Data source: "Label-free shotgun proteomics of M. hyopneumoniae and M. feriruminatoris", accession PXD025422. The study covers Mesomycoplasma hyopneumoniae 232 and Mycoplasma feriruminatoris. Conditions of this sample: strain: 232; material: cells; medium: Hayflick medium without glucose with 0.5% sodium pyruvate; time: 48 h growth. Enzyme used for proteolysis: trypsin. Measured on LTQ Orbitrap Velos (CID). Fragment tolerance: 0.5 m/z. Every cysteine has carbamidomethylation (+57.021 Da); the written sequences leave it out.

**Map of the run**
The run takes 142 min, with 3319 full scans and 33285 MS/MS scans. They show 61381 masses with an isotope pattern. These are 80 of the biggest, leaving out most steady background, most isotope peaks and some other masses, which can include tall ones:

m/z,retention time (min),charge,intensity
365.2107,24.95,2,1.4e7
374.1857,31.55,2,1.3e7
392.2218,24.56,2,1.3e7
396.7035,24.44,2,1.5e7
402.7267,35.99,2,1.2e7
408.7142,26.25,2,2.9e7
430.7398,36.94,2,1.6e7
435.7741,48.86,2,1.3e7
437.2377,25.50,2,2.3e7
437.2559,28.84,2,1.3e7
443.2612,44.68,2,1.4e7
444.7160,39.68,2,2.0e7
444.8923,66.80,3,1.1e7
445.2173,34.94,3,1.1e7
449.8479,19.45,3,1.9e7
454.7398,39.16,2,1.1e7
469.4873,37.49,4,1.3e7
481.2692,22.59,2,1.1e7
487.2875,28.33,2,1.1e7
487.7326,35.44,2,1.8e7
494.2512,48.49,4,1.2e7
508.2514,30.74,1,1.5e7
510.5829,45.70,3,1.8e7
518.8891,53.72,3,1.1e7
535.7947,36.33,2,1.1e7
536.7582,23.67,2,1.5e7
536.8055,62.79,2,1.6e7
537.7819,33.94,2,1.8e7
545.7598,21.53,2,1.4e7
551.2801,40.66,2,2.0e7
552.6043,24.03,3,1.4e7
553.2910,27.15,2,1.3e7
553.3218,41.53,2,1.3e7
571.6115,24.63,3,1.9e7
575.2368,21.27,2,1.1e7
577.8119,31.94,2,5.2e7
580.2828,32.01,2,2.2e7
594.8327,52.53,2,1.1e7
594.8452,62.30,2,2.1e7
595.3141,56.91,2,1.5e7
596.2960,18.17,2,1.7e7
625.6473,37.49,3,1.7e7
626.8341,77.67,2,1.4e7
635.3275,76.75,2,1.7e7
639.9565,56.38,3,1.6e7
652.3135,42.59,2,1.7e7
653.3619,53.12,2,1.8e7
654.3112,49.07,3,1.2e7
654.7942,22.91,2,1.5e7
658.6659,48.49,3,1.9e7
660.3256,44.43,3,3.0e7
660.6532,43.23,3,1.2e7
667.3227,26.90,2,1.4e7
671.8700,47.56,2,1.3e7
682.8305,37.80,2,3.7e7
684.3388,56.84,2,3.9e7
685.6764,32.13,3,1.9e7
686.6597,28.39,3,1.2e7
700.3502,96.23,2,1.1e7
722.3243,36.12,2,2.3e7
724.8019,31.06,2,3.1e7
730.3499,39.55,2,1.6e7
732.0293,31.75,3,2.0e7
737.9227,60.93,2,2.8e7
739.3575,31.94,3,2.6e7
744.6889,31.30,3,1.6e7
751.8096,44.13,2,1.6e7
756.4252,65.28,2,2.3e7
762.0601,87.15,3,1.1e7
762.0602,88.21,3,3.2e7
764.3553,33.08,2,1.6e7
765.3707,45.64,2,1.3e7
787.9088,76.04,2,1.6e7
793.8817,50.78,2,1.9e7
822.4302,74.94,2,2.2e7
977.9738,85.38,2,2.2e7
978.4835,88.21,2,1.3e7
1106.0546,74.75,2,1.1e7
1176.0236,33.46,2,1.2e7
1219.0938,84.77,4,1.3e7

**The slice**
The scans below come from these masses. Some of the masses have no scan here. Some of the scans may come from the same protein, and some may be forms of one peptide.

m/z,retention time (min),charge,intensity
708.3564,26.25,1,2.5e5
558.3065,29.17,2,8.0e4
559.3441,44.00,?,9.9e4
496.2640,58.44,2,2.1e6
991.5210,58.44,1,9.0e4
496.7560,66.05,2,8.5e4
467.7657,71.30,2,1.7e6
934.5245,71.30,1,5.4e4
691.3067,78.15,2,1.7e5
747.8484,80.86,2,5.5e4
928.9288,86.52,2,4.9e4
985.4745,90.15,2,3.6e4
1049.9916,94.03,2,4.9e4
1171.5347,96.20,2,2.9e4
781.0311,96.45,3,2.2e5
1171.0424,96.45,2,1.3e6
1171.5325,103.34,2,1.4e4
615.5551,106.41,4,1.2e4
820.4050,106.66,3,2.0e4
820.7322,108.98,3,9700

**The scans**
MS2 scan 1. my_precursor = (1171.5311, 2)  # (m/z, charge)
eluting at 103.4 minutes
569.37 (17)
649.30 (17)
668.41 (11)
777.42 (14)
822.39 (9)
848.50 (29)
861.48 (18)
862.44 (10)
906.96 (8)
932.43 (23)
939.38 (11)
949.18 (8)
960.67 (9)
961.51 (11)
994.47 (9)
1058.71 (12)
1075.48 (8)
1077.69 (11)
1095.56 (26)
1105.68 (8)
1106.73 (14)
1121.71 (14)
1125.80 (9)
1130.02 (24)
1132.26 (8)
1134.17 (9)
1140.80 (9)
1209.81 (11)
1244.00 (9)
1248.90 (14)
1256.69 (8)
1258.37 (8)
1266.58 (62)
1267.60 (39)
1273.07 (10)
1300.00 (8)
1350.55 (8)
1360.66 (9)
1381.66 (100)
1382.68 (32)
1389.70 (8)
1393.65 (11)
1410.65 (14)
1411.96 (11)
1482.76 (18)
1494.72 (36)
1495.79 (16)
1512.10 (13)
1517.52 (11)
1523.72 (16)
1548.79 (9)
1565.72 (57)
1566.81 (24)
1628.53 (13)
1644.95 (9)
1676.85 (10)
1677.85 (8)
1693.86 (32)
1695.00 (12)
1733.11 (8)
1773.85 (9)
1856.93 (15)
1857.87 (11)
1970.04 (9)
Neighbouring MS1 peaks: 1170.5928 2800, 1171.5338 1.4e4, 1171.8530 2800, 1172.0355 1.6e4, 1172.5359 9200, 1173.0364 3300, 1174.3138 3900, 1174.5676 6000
Ranking: {"N[+0.9840]QEIYQALDGNYAYEFGAFK": "uncertain, 60%", "NQ[+0.9840]EIYQALDGNYAYEFGAFK": "outside chance, 35%"}
Fragment ions (best match):
569.37  y5
649.30  b5
777.42  b6
848.50  b7
861.48  y7
862.44  y7 isotope
932.43  y8
961.51  b8
1095.56  y9
1266.58  y11
1267.60  y11 isotope
1381.66  y12
1382.68  y12 isotope
1393.65  b12-NH3
1410.65  b12
1494.72  y13
1495.79  y13 isotope
1548.79  y14-NH3
1565.72  y14
1566.81  y14 isotope
1676.85  y15-NH3
1677.85  y15-NH3 isotope
1693.86  y15
1695.00  y15 isotope
1773.85  b15
1856.93  y16
1857.87  y16 isotope
1970.04  y17

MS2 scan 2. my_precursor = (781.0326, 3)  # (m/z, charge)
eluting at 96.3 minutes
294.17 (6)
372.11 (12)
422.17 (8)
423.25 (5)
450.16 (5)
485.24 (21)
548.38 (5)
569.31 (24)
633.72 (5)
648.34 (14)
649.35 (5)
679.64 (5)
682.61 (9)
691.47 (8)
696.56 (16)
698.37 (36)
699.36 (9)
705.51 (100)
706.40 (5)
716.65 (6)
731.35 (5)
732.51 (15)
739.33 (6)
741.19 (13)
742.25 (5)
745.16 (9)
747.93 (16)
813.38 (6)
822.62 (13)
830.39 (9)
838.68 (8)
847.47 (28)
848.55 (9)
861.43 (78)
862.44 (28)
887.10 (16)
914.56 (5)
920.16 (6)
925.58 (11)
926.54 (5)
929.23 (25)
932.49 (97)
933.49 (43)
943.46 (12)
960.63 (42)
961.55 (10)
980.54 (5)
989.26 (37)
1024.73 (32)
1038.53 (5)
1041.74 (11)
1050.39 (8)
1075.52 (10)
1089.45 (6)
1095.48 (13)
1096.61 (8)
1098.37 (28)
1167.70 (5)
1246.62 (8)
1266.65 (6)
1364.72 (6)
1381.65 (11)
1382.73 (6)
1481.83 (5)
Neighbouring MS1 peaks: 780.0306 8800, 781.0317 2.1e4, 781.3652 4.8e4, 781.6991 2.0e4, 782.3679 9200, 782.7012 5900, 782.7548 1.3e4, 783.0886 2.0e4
Ranking: {"NQEIYQALDGNYAYEFGAFK": "secure, 99%"}
Fragment ions:
294.17  y2
372.11  b3
422.17  y4
485.24  b4
548.38  y9^2
569.31  y5
633.72  y11^2
648.34  b5
649.35  b5 isotope
691.47  y12^2
696.56  b12-H2O^2
698.37  y6
699.36  y6 isotope
705.51  b12^2
741.19  b13^2
747.93  y13^2
813.38  b14-H2O^2
822.62  b14^2
830.39  b7-NH3
847.47  b7 or y15^2
861.43  y7
862.44  y7 isotope
887.10  b15^2
914.56  y8-H2O
929.23  y16^2
932.49  y8
933.49  y8 isotope
943.46  b8-NH3
960.63  b16^2
989.26  b17^2
1024.73  b18^2
1050.39  y18^2
1075.52  b9
1095.48  y9
1096.61  y9 isotope
1098.37  b19^2
1246.62  b11
1266.65  y11
1381.65  y12
1382.73  y12 isotope

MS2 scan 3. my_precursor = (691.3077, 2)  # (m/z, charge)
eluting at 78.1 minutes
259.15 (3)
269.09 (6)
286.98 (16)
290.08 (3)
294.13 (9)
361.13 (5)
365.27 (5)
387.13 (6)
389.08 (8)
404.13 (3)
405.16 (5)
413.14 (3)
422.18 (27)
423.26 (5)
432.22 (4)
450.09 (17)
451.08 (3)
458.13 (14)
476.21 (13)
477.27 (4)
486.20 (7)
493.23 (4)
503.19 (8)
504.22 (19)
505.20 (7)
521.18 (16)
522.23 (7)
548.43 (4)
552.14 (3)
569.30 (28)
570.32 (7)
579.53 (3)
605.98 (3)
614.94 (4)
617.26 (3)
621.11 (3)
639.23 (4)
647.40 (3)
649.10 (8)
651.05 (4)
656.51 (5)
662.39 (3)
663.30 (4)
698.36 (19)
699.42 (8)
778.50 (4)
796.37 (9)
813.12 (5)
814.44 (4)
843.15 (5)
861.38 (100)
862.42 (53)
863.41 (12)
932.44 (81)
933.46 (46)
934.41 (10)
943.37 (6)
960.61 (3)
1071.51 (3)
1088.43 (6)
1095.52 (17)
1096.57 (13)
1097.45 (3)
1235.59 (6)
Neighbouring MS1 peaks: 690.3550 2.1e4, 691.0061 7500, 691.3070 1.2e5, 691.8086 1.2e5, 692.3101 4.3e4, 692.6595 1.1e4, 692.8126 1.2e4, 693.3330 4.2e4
Against scan 2, the neutral mass is about 959.48 Da lighter. Shared peaks include scan 2's y2, y5, y6, y7, y8, y9 and y9^2. Moved by the same mass: that scan's b11 to 286.98 (b3 here).
Ranking: {"DGNYAYEFGAFK": "secure, 99%"}
Fragment ions:
259.15  a3
269.09  b3-H2O
286.98  b3
294.13  y2
365.27  y3
404.13  y4-H2O
405.16  y4-NH3
422.18  y4 or a4
432.22  b4-H2O
450.09  b4
451.08  b4 isotope
493.23  a5
503.19  b5-H2O
504.22  b5-NH3
505.20  b5-NH3 isotope
521.18  b5
522.23  b5 isotope
548.43  y9^2
569.30  y5
570.32  y5 isotope
698.36  y6
699.42  y6 isotope
796.37  b7-NH3
861.38  y7
862.42  y7 isotope
932.44  y8
933.46  y8 isotope
943.37  b8-NH3
1088.43  b10
1095.52  y9
1096.57  y9 isotope
1235.59  b11

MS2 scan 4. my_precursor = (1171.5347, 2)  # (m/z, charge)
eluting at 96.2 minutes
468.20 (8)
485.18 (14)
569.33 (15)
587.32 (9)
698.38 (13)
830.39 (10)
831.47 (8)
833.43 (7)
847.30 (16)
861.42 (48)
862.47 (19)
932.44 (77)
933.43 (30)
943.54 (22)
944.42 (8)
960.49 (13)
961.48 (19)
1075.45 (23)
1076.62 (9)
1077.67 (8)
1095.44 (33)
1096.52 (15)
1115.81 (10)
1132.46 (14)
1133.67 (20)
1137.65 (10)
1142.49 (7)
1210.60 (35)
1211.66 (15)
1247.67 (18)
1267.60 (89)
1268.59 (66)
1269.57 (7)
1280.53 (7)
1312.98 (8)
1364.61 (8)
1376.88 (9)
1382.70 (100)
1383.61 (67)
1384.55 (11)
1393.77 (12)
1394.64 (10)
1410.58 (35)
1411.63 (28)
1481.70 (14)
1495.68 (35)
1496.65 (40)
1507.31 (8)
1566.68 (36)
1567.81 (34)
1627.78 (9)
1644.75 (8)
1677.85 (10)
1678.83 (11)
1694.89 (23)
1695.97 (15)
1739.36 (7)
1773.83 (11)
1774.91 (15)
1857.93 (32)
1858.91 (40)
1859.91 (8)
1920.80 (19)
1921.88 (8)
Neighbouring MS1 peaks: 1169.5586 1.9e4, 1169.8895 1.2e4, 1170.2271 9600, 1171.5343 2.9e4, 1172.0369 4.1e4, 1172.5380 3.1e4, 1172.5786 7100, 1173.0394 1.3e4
Compared with scan 2, this peptide measures about 0.98 Da heavier. Shared peaks include scan 2's b4, b9, y5, y6, y7, y8 and y9.
Ranking: {"NQEIYQALDGN[+0.9840]YAYEFGAFK": "secure, 98%"}
Fragment ions:
468.20  b4-NH3
485.18  b4
569.33  y5
698.38  y6
830.39  b7-NH3
847.30  b7
861.42  y7
862.47  y7 isotope
932.44  y8
933.43  y8 isotope
943.54  b8-NH3
944.42  b8-NH3 isotope
960.49  b8
1075.45  b9
1076.62  b9 isotope
1095.44  y9
1096.52  y9 isotope
1132.46  b10
1210.60  y10
1211.66  y10 isotope
1247.67  b11
1267.60  y11
1268.59  y11 isotope
1364.61  y12-H2O
1382.70  y12
1383.61  y12 isotope
1410.58  b12
1411.63  b12 isotope
1481.70  b13
1495.68  y13
1496.65  y13 isotope
1566.68  y14
1567.81  y14 isotope
1627.78  b14-NH3
1644.75  b14
1694.89  y15
1695.97  y15 isotope
1773.83  b15
1774.91  b15 isotope
1857.93  y16
1858.91  y16 isotope
1920.80  b16
1921.88  b16 isotope

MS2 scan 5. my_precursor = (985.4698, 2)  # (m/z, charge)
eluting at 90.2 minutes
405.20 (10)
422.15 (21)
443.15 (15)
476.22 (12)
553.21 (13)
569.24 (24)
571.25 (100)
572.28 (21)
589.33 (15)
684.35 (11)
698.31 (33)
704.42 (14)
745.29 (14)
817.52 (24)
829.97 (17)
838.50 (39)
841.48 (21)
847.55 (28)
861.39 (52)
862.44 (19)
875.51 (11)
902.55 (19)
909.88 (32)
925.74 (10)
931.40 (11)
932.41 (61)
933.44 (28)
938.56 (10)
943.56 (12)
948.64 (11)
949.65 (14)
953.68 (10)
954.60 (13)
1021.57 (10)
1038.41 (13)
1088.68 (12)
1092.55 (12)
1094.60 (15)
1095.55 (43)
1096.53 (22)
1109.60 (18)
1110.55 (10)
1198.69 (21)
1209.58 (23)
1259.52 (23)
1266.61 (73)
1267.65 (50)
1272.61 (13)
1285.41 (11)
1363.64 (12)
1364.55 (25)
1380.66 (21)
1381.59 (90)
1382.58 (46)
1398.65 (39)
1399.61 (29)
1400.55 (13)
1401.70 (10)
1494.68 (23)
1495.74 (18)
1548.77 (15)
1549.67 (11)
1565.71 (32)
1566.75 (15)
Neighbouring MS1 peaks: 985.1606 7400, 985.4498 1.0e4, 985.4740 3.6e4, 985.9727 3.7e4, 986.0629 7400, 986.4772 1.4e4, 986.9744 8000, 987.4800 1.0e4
Relative to scan 2, the neutral mass is about 371.15 Da lighter. The peaks in common include that scan's y4, y5, y6, y7, y8, y9, y11 and y12. Shifted by that mass: scan 2's b9 to 704.42 (b6 here), b11 to 875.51 (b8 here).
Ranking: {"IYQALDGNYAYEFGAFK": "secure, 99%"}
Fragment ions:
405.20  b3
422.15  y4
476.22  b4
569.24  y5
571.25  b5-H2O
589.33  b5
698.31  y6
704.42  b6
838.50  y15-H2O^2
847.55  y15^2
861.39  y7
862.44  y7 isotope
875.51  b8
932.41  y8
933.44  y8 isotope
1038.41  b9
1092.55  b10-NH3
1095.55  y9
1096.53  y9 isotope
1109.60  b10
1110.55  b10 isotope
1209.58  y10
1266.61  y11
1267.65  y11 isotope
1272.61  b11
1364.55  y12-NH3
1381.59  y12
1382.58  y12 isotope
1494.68  y13
1495.74  y13 isotope
1548.77  b13
1549.67  b13 isotope
1565.71  y14
1566.75  y14 isotope

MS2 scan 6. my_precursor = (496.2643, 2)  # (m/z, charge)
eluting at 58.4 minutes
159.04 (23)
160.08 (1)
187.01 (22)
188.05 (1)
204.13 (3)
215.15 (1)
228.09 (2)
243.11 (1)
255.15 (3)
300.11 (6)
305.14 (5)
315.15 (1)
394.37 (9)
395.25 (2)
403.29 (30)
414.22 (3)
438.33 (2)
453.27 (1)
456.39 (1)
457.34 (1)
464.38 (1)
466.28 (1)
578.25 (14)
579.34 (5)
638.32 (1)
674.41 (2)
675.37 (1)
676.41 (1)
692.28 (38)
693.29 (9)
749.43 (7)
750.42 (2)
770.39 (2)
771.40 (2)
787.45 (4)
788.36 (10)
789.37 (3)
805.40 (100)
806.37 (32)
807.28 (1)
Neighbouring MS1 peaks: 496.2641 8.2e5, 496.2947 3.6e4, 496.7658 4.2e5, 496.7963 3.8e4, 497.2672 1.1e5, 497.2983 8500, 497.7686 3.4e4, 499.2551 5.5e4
Ranking: {"SVLNSWTGK": "secure, 99%"}
Fragment ions:
187.01  b2
204.13  y2
300.11  b3
305.14  y3
394.37  y7-H2O^2
403.29  y7^2
414.22  b4
578.25  y5
579.34  y5 isotope
692.28  y6
693.29  y6 isotope
770.39  b7-H2O
787.45  y7-H2O
788.36  b7
789.37  b7 isotope
805.40  y7
806.37  y7 isotope

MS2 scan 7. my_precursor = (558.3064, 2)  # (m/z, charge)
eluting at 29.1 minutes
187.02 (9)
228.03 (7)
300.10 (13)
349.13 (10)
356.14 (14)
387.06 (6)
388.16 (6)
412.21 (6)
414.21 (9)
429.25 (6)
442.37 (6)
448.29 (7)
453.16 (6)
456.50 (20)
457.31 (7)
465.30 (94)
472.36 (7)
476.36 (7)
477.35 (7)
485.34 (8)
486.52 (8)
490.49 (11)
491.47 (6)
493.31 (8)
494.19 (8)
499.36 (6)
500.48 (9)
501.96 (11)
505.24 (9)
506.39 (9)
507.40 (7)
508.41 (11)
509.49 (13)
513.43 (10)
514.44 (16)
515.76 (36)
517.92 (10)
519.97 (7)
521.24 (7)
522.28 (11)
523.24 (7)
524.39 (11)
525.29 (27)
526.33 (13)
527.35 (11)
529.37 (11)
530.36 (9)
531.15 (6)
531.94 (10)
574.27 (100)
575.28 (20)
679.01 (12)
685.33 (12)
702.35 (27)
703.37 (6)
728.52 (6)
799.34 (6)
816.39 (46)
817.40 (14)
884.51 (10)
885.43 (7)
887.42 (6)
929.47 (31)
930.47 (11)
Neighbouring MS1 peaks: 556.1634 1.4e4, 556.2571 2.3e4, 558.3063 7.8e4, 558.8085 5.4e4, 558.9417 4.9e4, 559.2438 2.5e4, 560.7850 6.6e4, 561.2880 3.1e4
Ranking: {"SVLNQPQTTK": "secure, 99%"}
Fragment ions:
187.02  b2
300.10  b3
349.13  y3
414.21  b4
465.30  y8^2
525.29  b5-NH3
574.27  y5
575.28  y5 isotope
685.33  y6-NH3
702.35  y6
703.37  y6 isotope
799.34  y7-NH3
816.39  y7
817.40  y7 isotope
929.47  y8
930.47  y8 isotope

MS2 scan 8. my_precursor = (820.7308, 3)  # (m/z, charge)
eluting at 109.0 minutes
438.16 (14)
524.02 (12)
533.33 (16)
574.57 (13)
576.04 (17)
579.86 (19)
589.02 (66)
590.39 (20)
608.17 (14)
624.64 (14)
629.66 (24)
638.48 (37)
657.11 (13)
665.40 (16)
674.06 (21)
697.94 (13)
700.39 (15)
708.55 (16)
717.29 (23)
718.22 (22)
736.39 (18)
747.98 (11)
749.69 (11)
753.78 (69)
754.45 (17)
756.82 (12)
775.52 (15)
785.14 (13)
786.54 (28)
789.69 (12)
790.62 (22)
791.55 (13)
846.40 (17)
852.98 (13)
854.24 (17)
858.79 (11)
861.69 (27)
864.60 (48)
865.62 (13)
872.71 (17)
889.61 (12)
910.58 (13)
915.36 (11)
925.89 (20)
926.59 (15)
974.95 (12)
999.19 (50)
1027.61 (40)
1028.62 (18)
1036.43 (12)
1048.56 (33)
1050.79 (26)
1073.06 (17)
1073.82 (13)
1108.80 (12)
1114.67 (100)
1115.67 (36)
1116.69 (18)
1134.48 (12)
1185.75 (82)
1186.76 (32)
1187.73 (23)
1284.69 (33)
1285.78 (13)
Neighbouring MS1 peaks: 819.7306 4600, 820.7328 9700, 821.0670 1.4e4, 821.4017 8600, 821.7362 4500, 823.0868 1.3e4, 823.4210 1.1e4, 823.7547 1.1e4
Ranking: {"SNNFFKN[+0.9840]GHQ[+0.9840]VASYFQDLLTK": "uncertain, 45%", "SN[+0.9840]NFFKN[+0.9840]GHQVASYFQDLLTK": "outside chance, 30%", "SNN[+0.9840]FFKN[+0.9840]GHQVASYFQDLLTK": "outside chance, 15%"}
Fragment ions (best match):
589.02  b10^2
638.48  b11^2
674.06  b12^2
708.55  b13-H2O^2
717.29  y6 or b13^2
753.78  y19^3
864.60  y7
865.62  y7 isotope
872.71  b15^2
910.58  b8
925.89  y16^2
1027.61  y8
1028.62  y8 isotope
1050.79  b18^2
1073.06  y18^2
1114.67  y9
1115.67  y9 isotope
1185.75  y10
1186.76  y10 isotope
1284.69  y11
1285.78  y11 isotope

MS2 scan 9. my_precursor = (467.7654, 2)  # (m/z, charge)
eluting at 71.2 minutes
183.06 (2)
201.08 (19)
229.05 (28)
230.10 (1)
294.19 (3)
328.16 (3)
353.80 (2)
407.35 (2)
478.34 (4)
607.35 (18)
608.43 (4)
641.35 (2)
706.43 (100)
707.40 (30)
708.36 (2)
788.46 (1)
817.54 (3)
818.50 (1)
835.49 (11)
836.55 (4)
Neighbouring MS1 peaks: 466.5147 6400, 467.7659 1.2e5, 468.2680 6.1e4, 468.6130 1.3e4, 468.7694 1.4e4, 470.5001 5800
Ranking: {"VEVEALFK": "secure, 99%"}
Fragment ions:
201.08  a2
229.05  b2
294.19  y2
328.16  b3
407.35  y3
478.34  y4
607.35  y5
608.43  y5 isotope
641.35  b6
706.43  y6
707.40  y6 isotope
788.46  b7
817.54  y7-H2O
835.49  y7
836.55  y7 isotope

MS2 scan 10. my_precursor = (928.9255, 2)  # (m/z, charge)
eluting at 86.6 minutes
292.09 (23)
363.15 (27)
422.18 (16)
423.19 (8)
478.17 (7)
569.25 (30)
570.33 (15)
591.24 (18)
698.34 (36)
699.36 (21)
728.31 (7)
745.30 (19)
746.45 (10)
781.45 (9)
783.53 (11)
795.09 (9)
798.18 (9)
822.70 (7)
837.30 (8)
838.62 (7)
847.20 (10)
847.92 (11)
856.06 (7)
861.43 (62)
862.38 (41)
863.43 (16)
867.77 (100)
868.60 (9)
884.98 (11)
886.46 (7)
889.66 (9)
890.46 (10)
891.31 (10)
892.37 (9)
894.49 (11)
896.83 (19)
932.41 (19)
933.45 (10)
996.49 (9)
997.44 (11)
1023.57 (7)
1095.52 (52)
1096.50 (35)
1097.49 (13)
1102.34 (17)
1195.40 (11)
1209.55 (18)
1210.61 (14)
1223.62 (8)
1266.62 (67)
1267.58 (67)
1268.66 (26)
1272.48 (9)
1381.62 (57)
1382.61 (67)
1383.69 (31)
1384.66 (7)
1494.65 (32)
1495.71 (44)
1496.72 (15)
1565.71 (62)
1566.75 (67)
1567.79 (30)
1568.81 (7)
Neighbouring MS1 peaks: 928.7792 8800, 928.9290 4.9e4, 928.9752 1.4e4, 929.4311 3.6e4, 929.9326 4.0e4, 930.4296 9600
Relative to scan 5, this peptide measures about 113.09 Da lighter. Shared peaks include that scan's y7, y8, y9, y10, y11, y12, y13 and y14. Shifted by that mass: that scan's b3 to 292.09 (b2 here), b4 to 363.15 (b3 here), b6 to 591.24 (b5 here), b10 to 996.49 (b9 here).
Ranking: {"YQALDGNYAYEFGAFK": "secure, 99%"}
Fragment ions:
292.09  b2
363.15  b3
422.18  y4
569.25  y5
570.33  y5 isotope
591.24  b5
698.34  y6
699.36  y6 isotope
745.30  b7-NH3
746.45  b7-NH3 isotope
783.53  y14^2
838.62  y15-H2O^2
861.43  y7
862.38  y7 isotope
932.41  y8
933.45  y8 isotope
996.49  b9
1095.52  y9
1096.50  y9 isotope
1209.55  y10
1210.61  y10 isotope
1266.62  y11
1267.58  y11 isotope
1381.62  y12
1494.65  y13
1565.71  y14
1566.75  y14 isotope

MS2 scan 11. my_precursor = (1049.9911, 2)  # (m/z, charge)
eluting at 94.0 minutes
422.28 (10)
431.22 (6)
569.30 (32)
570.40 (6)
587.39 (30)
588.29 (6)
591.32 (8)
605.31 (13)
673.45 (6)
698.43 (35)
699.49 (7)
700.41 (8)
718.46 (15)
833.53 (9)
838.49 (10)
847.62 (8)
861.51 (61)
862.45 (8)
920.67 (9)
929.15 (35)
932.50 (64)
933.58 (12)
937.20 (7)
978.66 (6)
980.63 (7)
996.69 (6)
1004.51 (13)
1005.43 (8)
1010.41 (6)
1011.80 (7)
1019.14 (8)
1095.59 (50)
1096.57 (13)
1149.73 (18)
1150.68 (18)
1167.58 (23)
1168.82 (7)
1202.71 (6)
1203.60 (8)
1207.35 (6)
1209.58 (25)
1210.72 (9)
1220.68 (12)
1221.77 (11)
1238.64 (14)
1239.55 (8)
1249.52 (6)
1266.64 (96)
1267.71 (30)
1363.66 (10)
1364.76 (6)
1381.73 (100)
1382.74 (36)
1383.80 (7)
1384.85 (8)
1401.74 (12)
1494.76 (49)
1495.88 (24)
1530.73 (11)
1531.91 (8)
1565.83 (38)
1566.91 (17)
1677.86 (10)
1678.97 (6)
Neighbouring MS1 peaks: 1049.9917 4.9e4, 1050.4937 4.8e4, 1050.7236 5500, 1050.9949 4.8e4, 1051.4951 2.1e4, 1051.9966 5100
Compared with scan 5, this peptide measures about 129.04 Da heavier. The peaks in common include scan 5's y8, y9, y10, y11, y12, y13, y14 and y15^2. Shifted by that mass: that scan's b4 to 605.31 (b5 here), b5 to 718.46 (b6 here), b6 to 833.53 (b7 here), b8 to 1004.51 (b9 here), b9 to 1167.58 (b10 here).
Ranking: {"EIYQALDGNYAYEFGAFK": "secure, 99%"}
Fragment ions:
422.28  y4
569.30  y5
570.40  y5 isotope
587.39  b5-H2O
605.31  b5
698.43  y6
699.49  y6 isotope
700.41  b6-H2O
718.46  b6
833.53  b7
838.49  y15-H2O^2
847.62  y15^2
861.51  y7
929.15  y16^2
932.50  y8
933.58  y8 isotope
1004.51  b9
1005.43  b9 isotope
1095.59  y9
1096.57  y9 isotope
1167.58  b10
1209.58  y10
1210.72  y10 isotope
1220.68  b11-H2O
1221.77  b11-H2O isotope
1238.64  b11
1239.55  b11 isotope
1249.52  y11-NH3
1266.64  y11
1267.71  y11 isotope
1363.66  y12-H2O
1364.76  y12-H2O isotope
1381.73  y12
1382.74  y12 isotope
1401.74  b12
1494.76  y13
1495.88  y13 isotope
1530.73  b13
1531.91  b13 isotope
1565.83  y14
1566.91  y14 isotope
1677.86  b14
1678.97  b14 isotope

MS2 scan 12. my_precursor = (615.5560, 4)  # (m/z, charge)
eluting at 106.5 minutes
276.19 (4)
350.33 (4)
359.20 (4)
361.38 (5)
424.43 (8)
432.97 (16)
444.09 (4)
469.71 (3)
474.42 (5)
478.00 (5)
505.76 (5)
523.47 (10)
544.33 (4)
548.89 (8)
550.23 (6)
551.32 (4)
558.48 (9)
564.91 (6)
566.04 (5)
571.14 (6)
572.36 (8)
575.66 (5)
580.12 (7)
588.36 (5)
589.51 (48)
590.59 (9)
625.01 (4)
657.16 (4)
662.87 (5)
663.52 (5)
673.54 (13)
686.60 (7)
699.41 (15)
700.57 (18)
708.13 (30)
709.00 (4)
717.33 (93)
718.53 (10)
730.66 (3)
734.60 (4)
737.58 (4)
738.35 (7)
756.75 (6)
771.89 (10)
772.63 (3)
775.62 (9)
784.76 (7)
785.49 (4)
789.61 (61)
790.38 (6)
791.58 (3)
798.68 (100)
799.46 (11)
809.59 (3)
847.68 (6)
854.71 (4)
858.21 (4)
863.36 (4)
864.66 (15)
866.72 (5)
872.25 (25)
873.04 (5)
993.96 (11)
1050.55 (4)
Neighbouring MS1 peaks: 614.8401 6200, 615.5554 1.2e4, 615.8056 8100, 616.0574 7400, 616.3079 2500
Ranking: {"SNNFFKN[+0.9840]GHQVASYFQDLLTK": "favoured, 75%", "SNNFFKNGHQ[+0.9840]VASYFQDLLTK": "outside chance, 10%", "SN[+0.9840]NFFKNGHQVASYFQDLLTK": "outside chance, 5%"}
Fragment ions (best match):
361.38  y3
432.97  y7^2
474.42  y4
572.36  y5-NH3
588.36  b10^2
589.51  y5
590.59  y5 isotope
673.54  b12^2
699.41  y6-H2O
700.57  b18^3 or y6-NH3
708.13  b13-H2O^2
717.33  y6
738.35  b6
771.89  b20^3
775.62  y13^2
789.61  b14-H2O^2
798.68  b14^2
864.66  y7
872.25  b15^2

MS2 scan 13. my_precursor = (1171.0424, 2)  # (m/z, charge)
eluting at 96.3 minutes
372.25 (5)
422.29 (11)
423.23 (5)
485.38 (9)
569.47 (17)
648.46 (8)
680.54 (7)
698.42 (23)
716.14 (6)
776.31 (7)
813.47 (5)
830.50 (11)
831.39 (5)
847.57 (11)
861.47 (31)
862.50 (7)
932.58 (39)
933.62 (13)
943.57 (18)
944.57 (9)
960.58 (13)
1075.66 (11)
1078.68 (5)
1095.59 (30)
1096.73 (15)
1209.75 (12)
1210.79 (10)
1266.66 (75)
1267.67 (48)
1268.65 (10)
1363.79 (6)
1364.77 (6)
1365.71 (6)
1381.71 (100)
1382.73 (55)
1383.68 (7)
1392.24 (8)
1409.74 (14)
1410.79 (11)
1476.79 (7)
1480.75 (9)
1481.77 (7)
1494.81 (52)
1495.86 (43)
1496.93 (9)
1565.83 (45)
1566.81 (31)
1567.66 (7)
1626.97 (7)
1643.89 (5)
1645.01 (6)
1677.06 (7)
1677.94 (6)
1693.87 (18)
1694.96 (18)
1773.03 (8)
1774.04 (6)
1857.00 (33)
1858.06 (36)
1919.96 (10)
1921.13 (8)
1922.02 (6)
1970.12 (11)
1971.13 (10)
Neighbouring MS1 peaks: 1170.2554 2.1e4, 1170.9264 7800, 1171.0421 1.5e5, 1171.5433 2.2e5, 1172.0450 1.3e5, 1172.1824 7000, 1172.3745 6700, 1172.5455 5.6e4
The same neutral mass as scan 2, in a different charge state and at about the same time. The peaks in common include scan 2's y4, y5, y6, y7, y8, y9, y11 and y12.
Ranking: {"NQEIYQALDGNYAYEFGAFK": "secure, 99%"}
Fragment ions:
372.25  b3
422.29  y4
485.38  b4
569.47  y5
648.46  b5
680.54  y6-H2O
698.42  y6
776.31  b6
830.50  b7-NH3
831.39  b7-NH3 isotope
847.57  b7
861.47  y7
862.50  y7 isotope
932.58  y8
933.62  y8 isotope
943.57  b8-NH3
944.57  b8-NH3 isotope
960.58  b8
1075.66  b9
1078.68  y9-NH3
1095.59  y9
1096.73  y9 isotope
1209.75  y10
1210.79  y10 isotope
1266.66  y11
1267.67  y11 isotope
1363.79  y12-H2O
1381.71  y12
1382.73  y12 isotope
1409.74  b12
1410.79  b12 isotope
1476.79  y13-H2O
1480.75  b13
1481.77  b13 isotope
1494.81  y13
1495.86  y13 isotope
1565.83  y14
1566.81  y14 isotope
1643.89  b14
1645.01  b14 isotope
1693.87  y15
1694.96  y15 isotope
1773.03  b15
1774.04  b15 isotope
1857.00  y16
1858.06  y16 isotope
1919.96  b16
1921.13  b16 isotope
1970.12  y17
1971.13  y17 isotope

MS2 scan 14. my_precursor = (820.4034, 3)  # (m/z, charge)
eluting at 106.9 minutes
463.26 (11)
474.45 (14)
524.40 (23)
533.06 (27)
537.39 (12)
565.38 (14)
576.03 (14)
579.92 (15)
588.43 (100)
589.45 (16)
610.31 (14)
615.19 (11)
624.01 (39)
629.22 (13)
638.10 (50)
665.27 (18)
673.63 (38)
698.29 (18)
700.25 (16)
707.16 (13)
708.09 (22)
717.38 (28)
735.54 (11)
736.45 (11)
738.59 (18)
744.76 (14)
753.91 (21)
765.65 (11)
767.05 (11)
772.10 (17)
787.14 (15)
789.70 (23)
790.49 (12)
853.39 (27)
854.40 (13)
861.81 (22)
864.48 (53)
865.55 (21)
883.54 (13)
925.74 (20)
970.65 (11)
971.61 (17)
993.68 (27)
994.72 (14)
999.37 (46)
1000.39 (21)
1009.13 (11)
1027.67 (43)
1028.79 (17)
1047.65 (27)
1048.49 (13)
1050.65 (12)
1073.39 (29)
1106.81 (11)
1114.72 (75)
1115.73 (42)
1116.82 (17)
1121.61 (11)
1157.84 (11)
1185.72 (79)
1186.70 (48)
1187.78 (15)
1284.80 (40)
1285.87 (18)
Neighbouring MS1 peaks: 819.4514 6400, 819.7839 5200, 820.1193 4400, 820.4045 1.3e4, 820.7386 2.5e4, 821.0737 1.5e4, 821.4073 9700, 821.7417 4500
Ranking: {"SNNFFKN[+0.9840]GHQVASYFQDLLTK": "probable, 95%"}
Fragment ions:
463.26  b4
474.45  y4
524.40  b9^2
588.43  b10^2
610.31  b5
638.10  b11^2
673.63  b12^2
707.16  y12^2
708.09  b13-H2O^2
738.59  b6
853.39  b7
854.40  b7 isotope
861.81  y15^2
864.48  y7
865.55  y7 isotope
925.74  y16^2
993.68  b17^2
999.37  y17^2
1027.67  y8
1028.79  y8 isotope
1047.65  b9
1048.49  b9 isotope
1106.81  b19^2
1114.72  y9
1115.73  y9 isotope
1185.72  y10
1284.80  y11
1285.87  y11 isotope

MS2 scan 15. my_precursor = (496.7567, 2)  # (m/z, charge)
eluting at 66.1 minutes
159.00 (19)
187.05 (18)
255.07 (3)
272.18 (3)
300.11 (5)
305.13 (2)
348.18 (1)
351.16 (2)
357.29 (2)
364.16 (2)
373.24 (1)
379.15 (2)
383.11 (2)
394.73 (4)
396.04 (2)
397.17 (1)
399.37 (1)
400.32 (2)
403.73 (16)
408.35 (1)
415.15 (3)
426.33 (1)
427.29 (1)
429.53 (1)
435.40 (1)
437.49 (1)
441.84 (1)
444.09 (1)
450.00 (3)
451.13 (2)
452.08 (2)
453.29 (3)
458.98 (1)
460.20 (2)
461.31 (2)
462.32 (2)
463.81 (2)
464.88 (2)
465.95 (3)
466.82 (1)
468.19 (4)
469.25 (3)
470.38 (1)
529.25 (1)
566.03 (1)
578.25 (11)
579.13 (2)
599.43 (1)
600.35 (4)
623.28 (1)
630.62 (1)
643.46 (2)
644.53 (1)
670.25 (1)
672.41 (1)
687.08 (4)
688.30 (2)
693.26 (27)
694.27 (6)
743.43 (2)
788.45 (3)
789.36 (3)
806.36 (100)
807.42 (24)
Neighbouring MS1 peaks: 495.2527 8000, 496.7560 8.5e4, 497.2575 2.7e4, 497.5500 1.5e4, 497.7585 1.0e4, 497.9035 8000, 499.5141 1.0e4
Relative to scan 6, the neutral mass is about 0.98 Da heavier. The peaks in common include scan 6's b2, b3, y3, y5 and y7^2.
Ranking: {"SVLN[+0.9840]SWTGK": "secure, 99%"}
Fragment ions:
159.00  Imm-W
187.05  b2
272.18  a3
300.11  b3
305.13  y3
403.73  y7^2
415.15  b4
453.29  y8^2
578.25  y5
579.13  y5 isotope
693.26  y6
694.27  y6 isotope
788.45  y7-H2O
806.36  y7
807.42  y7 isotope

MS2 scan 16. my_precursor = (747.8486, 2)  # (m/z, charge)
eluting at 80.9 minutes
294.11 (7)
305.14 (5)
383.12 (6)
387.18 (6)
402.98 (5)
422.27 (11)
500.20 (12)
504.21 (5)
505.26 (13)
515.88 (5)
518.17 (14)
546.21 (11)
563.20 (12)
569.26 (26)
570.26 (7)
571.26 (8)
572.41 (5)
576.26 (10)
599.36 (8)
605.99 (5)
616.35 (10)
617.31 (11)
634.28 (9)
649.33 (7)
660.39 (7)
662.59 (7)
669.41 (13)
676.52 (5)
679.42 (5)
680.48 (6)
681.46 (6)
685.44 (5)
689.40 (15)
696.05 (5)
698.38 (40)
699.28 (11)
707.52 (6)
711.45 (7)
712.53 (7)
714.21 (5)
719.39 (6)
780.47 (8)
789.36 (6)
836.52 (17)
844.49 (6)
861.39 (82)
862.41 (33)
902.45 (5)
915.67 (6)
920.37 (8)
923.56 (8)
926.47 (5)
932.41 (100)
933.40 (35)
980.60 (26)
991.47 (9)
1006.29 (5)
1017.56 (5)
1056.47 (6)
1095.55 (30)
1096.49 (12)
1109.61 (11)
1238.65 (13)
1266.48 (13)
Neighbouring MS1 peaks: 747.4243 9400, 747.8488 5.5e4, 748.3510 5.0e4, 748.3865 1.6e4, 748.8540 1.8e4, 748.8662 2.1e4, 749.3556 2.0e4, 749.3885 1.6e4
Against scan 3, the neutral mass is about 113.08 Da heavier. Shared peaks include that scan's y2, y5, y6, y7, y8 and y9. Shifted by that mass: scan 3's b4 to 563.20 (b5 here), b5 to 634.28 (b6 here).
Ranking: {"LDGNYAYEFGAFK": "secure, 99%"}
Fragment ions:
294.11  y2
383.12  b4-NH3
422.27  y4
546.21  b5-NH3
563.20  b5
569.26  y5
570.26  y5 isotope
617.31  b6-NH3
634.28  b6
698.38  y6
699.28  y6 isotope
861.39  y7
862.41  y7 isotope
926.47  b8
932.41  y8
933.40  y8 isotope
1056.47  b9-NH3
1095.55  y9
1096.49  y9 isotope
1266.48  y11

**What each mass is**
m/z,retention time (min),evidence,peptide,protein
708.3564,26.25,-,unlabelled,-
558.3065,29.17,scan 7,SVLNQPQTTK,P97
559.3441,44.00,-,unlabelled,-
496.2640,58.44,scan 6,SVLNSWTGK,P97
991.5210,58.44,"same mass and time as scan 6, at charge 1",SVLNSWTGK,P97
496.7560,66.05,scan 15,SVLN[+0.9840]SWTGK,P97
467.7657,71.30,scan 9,VEVEALFK,P97
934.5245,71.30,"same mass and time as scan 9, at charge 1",VEVEALFK,P97
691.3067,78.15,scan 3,DGNYAYEFGAFK,P97
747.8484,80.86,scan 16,LDGNYAYEFGAFK,P97
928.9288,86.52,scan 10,YQALDGNYAYEFGAFK,P97
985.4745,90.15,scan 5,IYQALDGNYAYEFGAFK,P97
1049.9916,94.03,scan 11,EIYQALDGNYAYEFGAFK,P97
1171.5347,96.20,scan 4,NQEIYQALDGN[+0.9840]YAYEFGAFK,P97
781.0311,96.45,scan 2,NQEIYQALDGNYAYEFGAFK,P97
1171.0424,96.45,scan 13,NQEIYQALDGNYAYEFGAFK,P97
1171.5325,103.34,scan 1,N[+0.9840]QEIYQALDGNYAYEFGAFK (site uncertain),P97
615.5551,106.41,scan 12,SNNFFKN[+0.9840]GHQVASYFQDLLTK (site uncertain),P97
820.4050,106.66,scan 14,SNNFFKN[+0.9840]GHQVASYFQDLLTK,P97
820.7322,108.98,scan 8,SNNFFKN[+0.9840]GHQ[+0.9840]VASYFQDLLTK (site uncertain),P97

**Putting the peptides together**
- Scans 1, 2, 3, 4, 5, 6, 7, 8, 9, 10, 11, 12, 13, 14, 15 and 16: 10 peptides of Protein p97 cilium adhesin (P97, Q601L9, Mesomycoplasma hyopneumoniae). These scans cover residues 510-517, 521-549, 574-583 and 592-612 of its 1108 residues.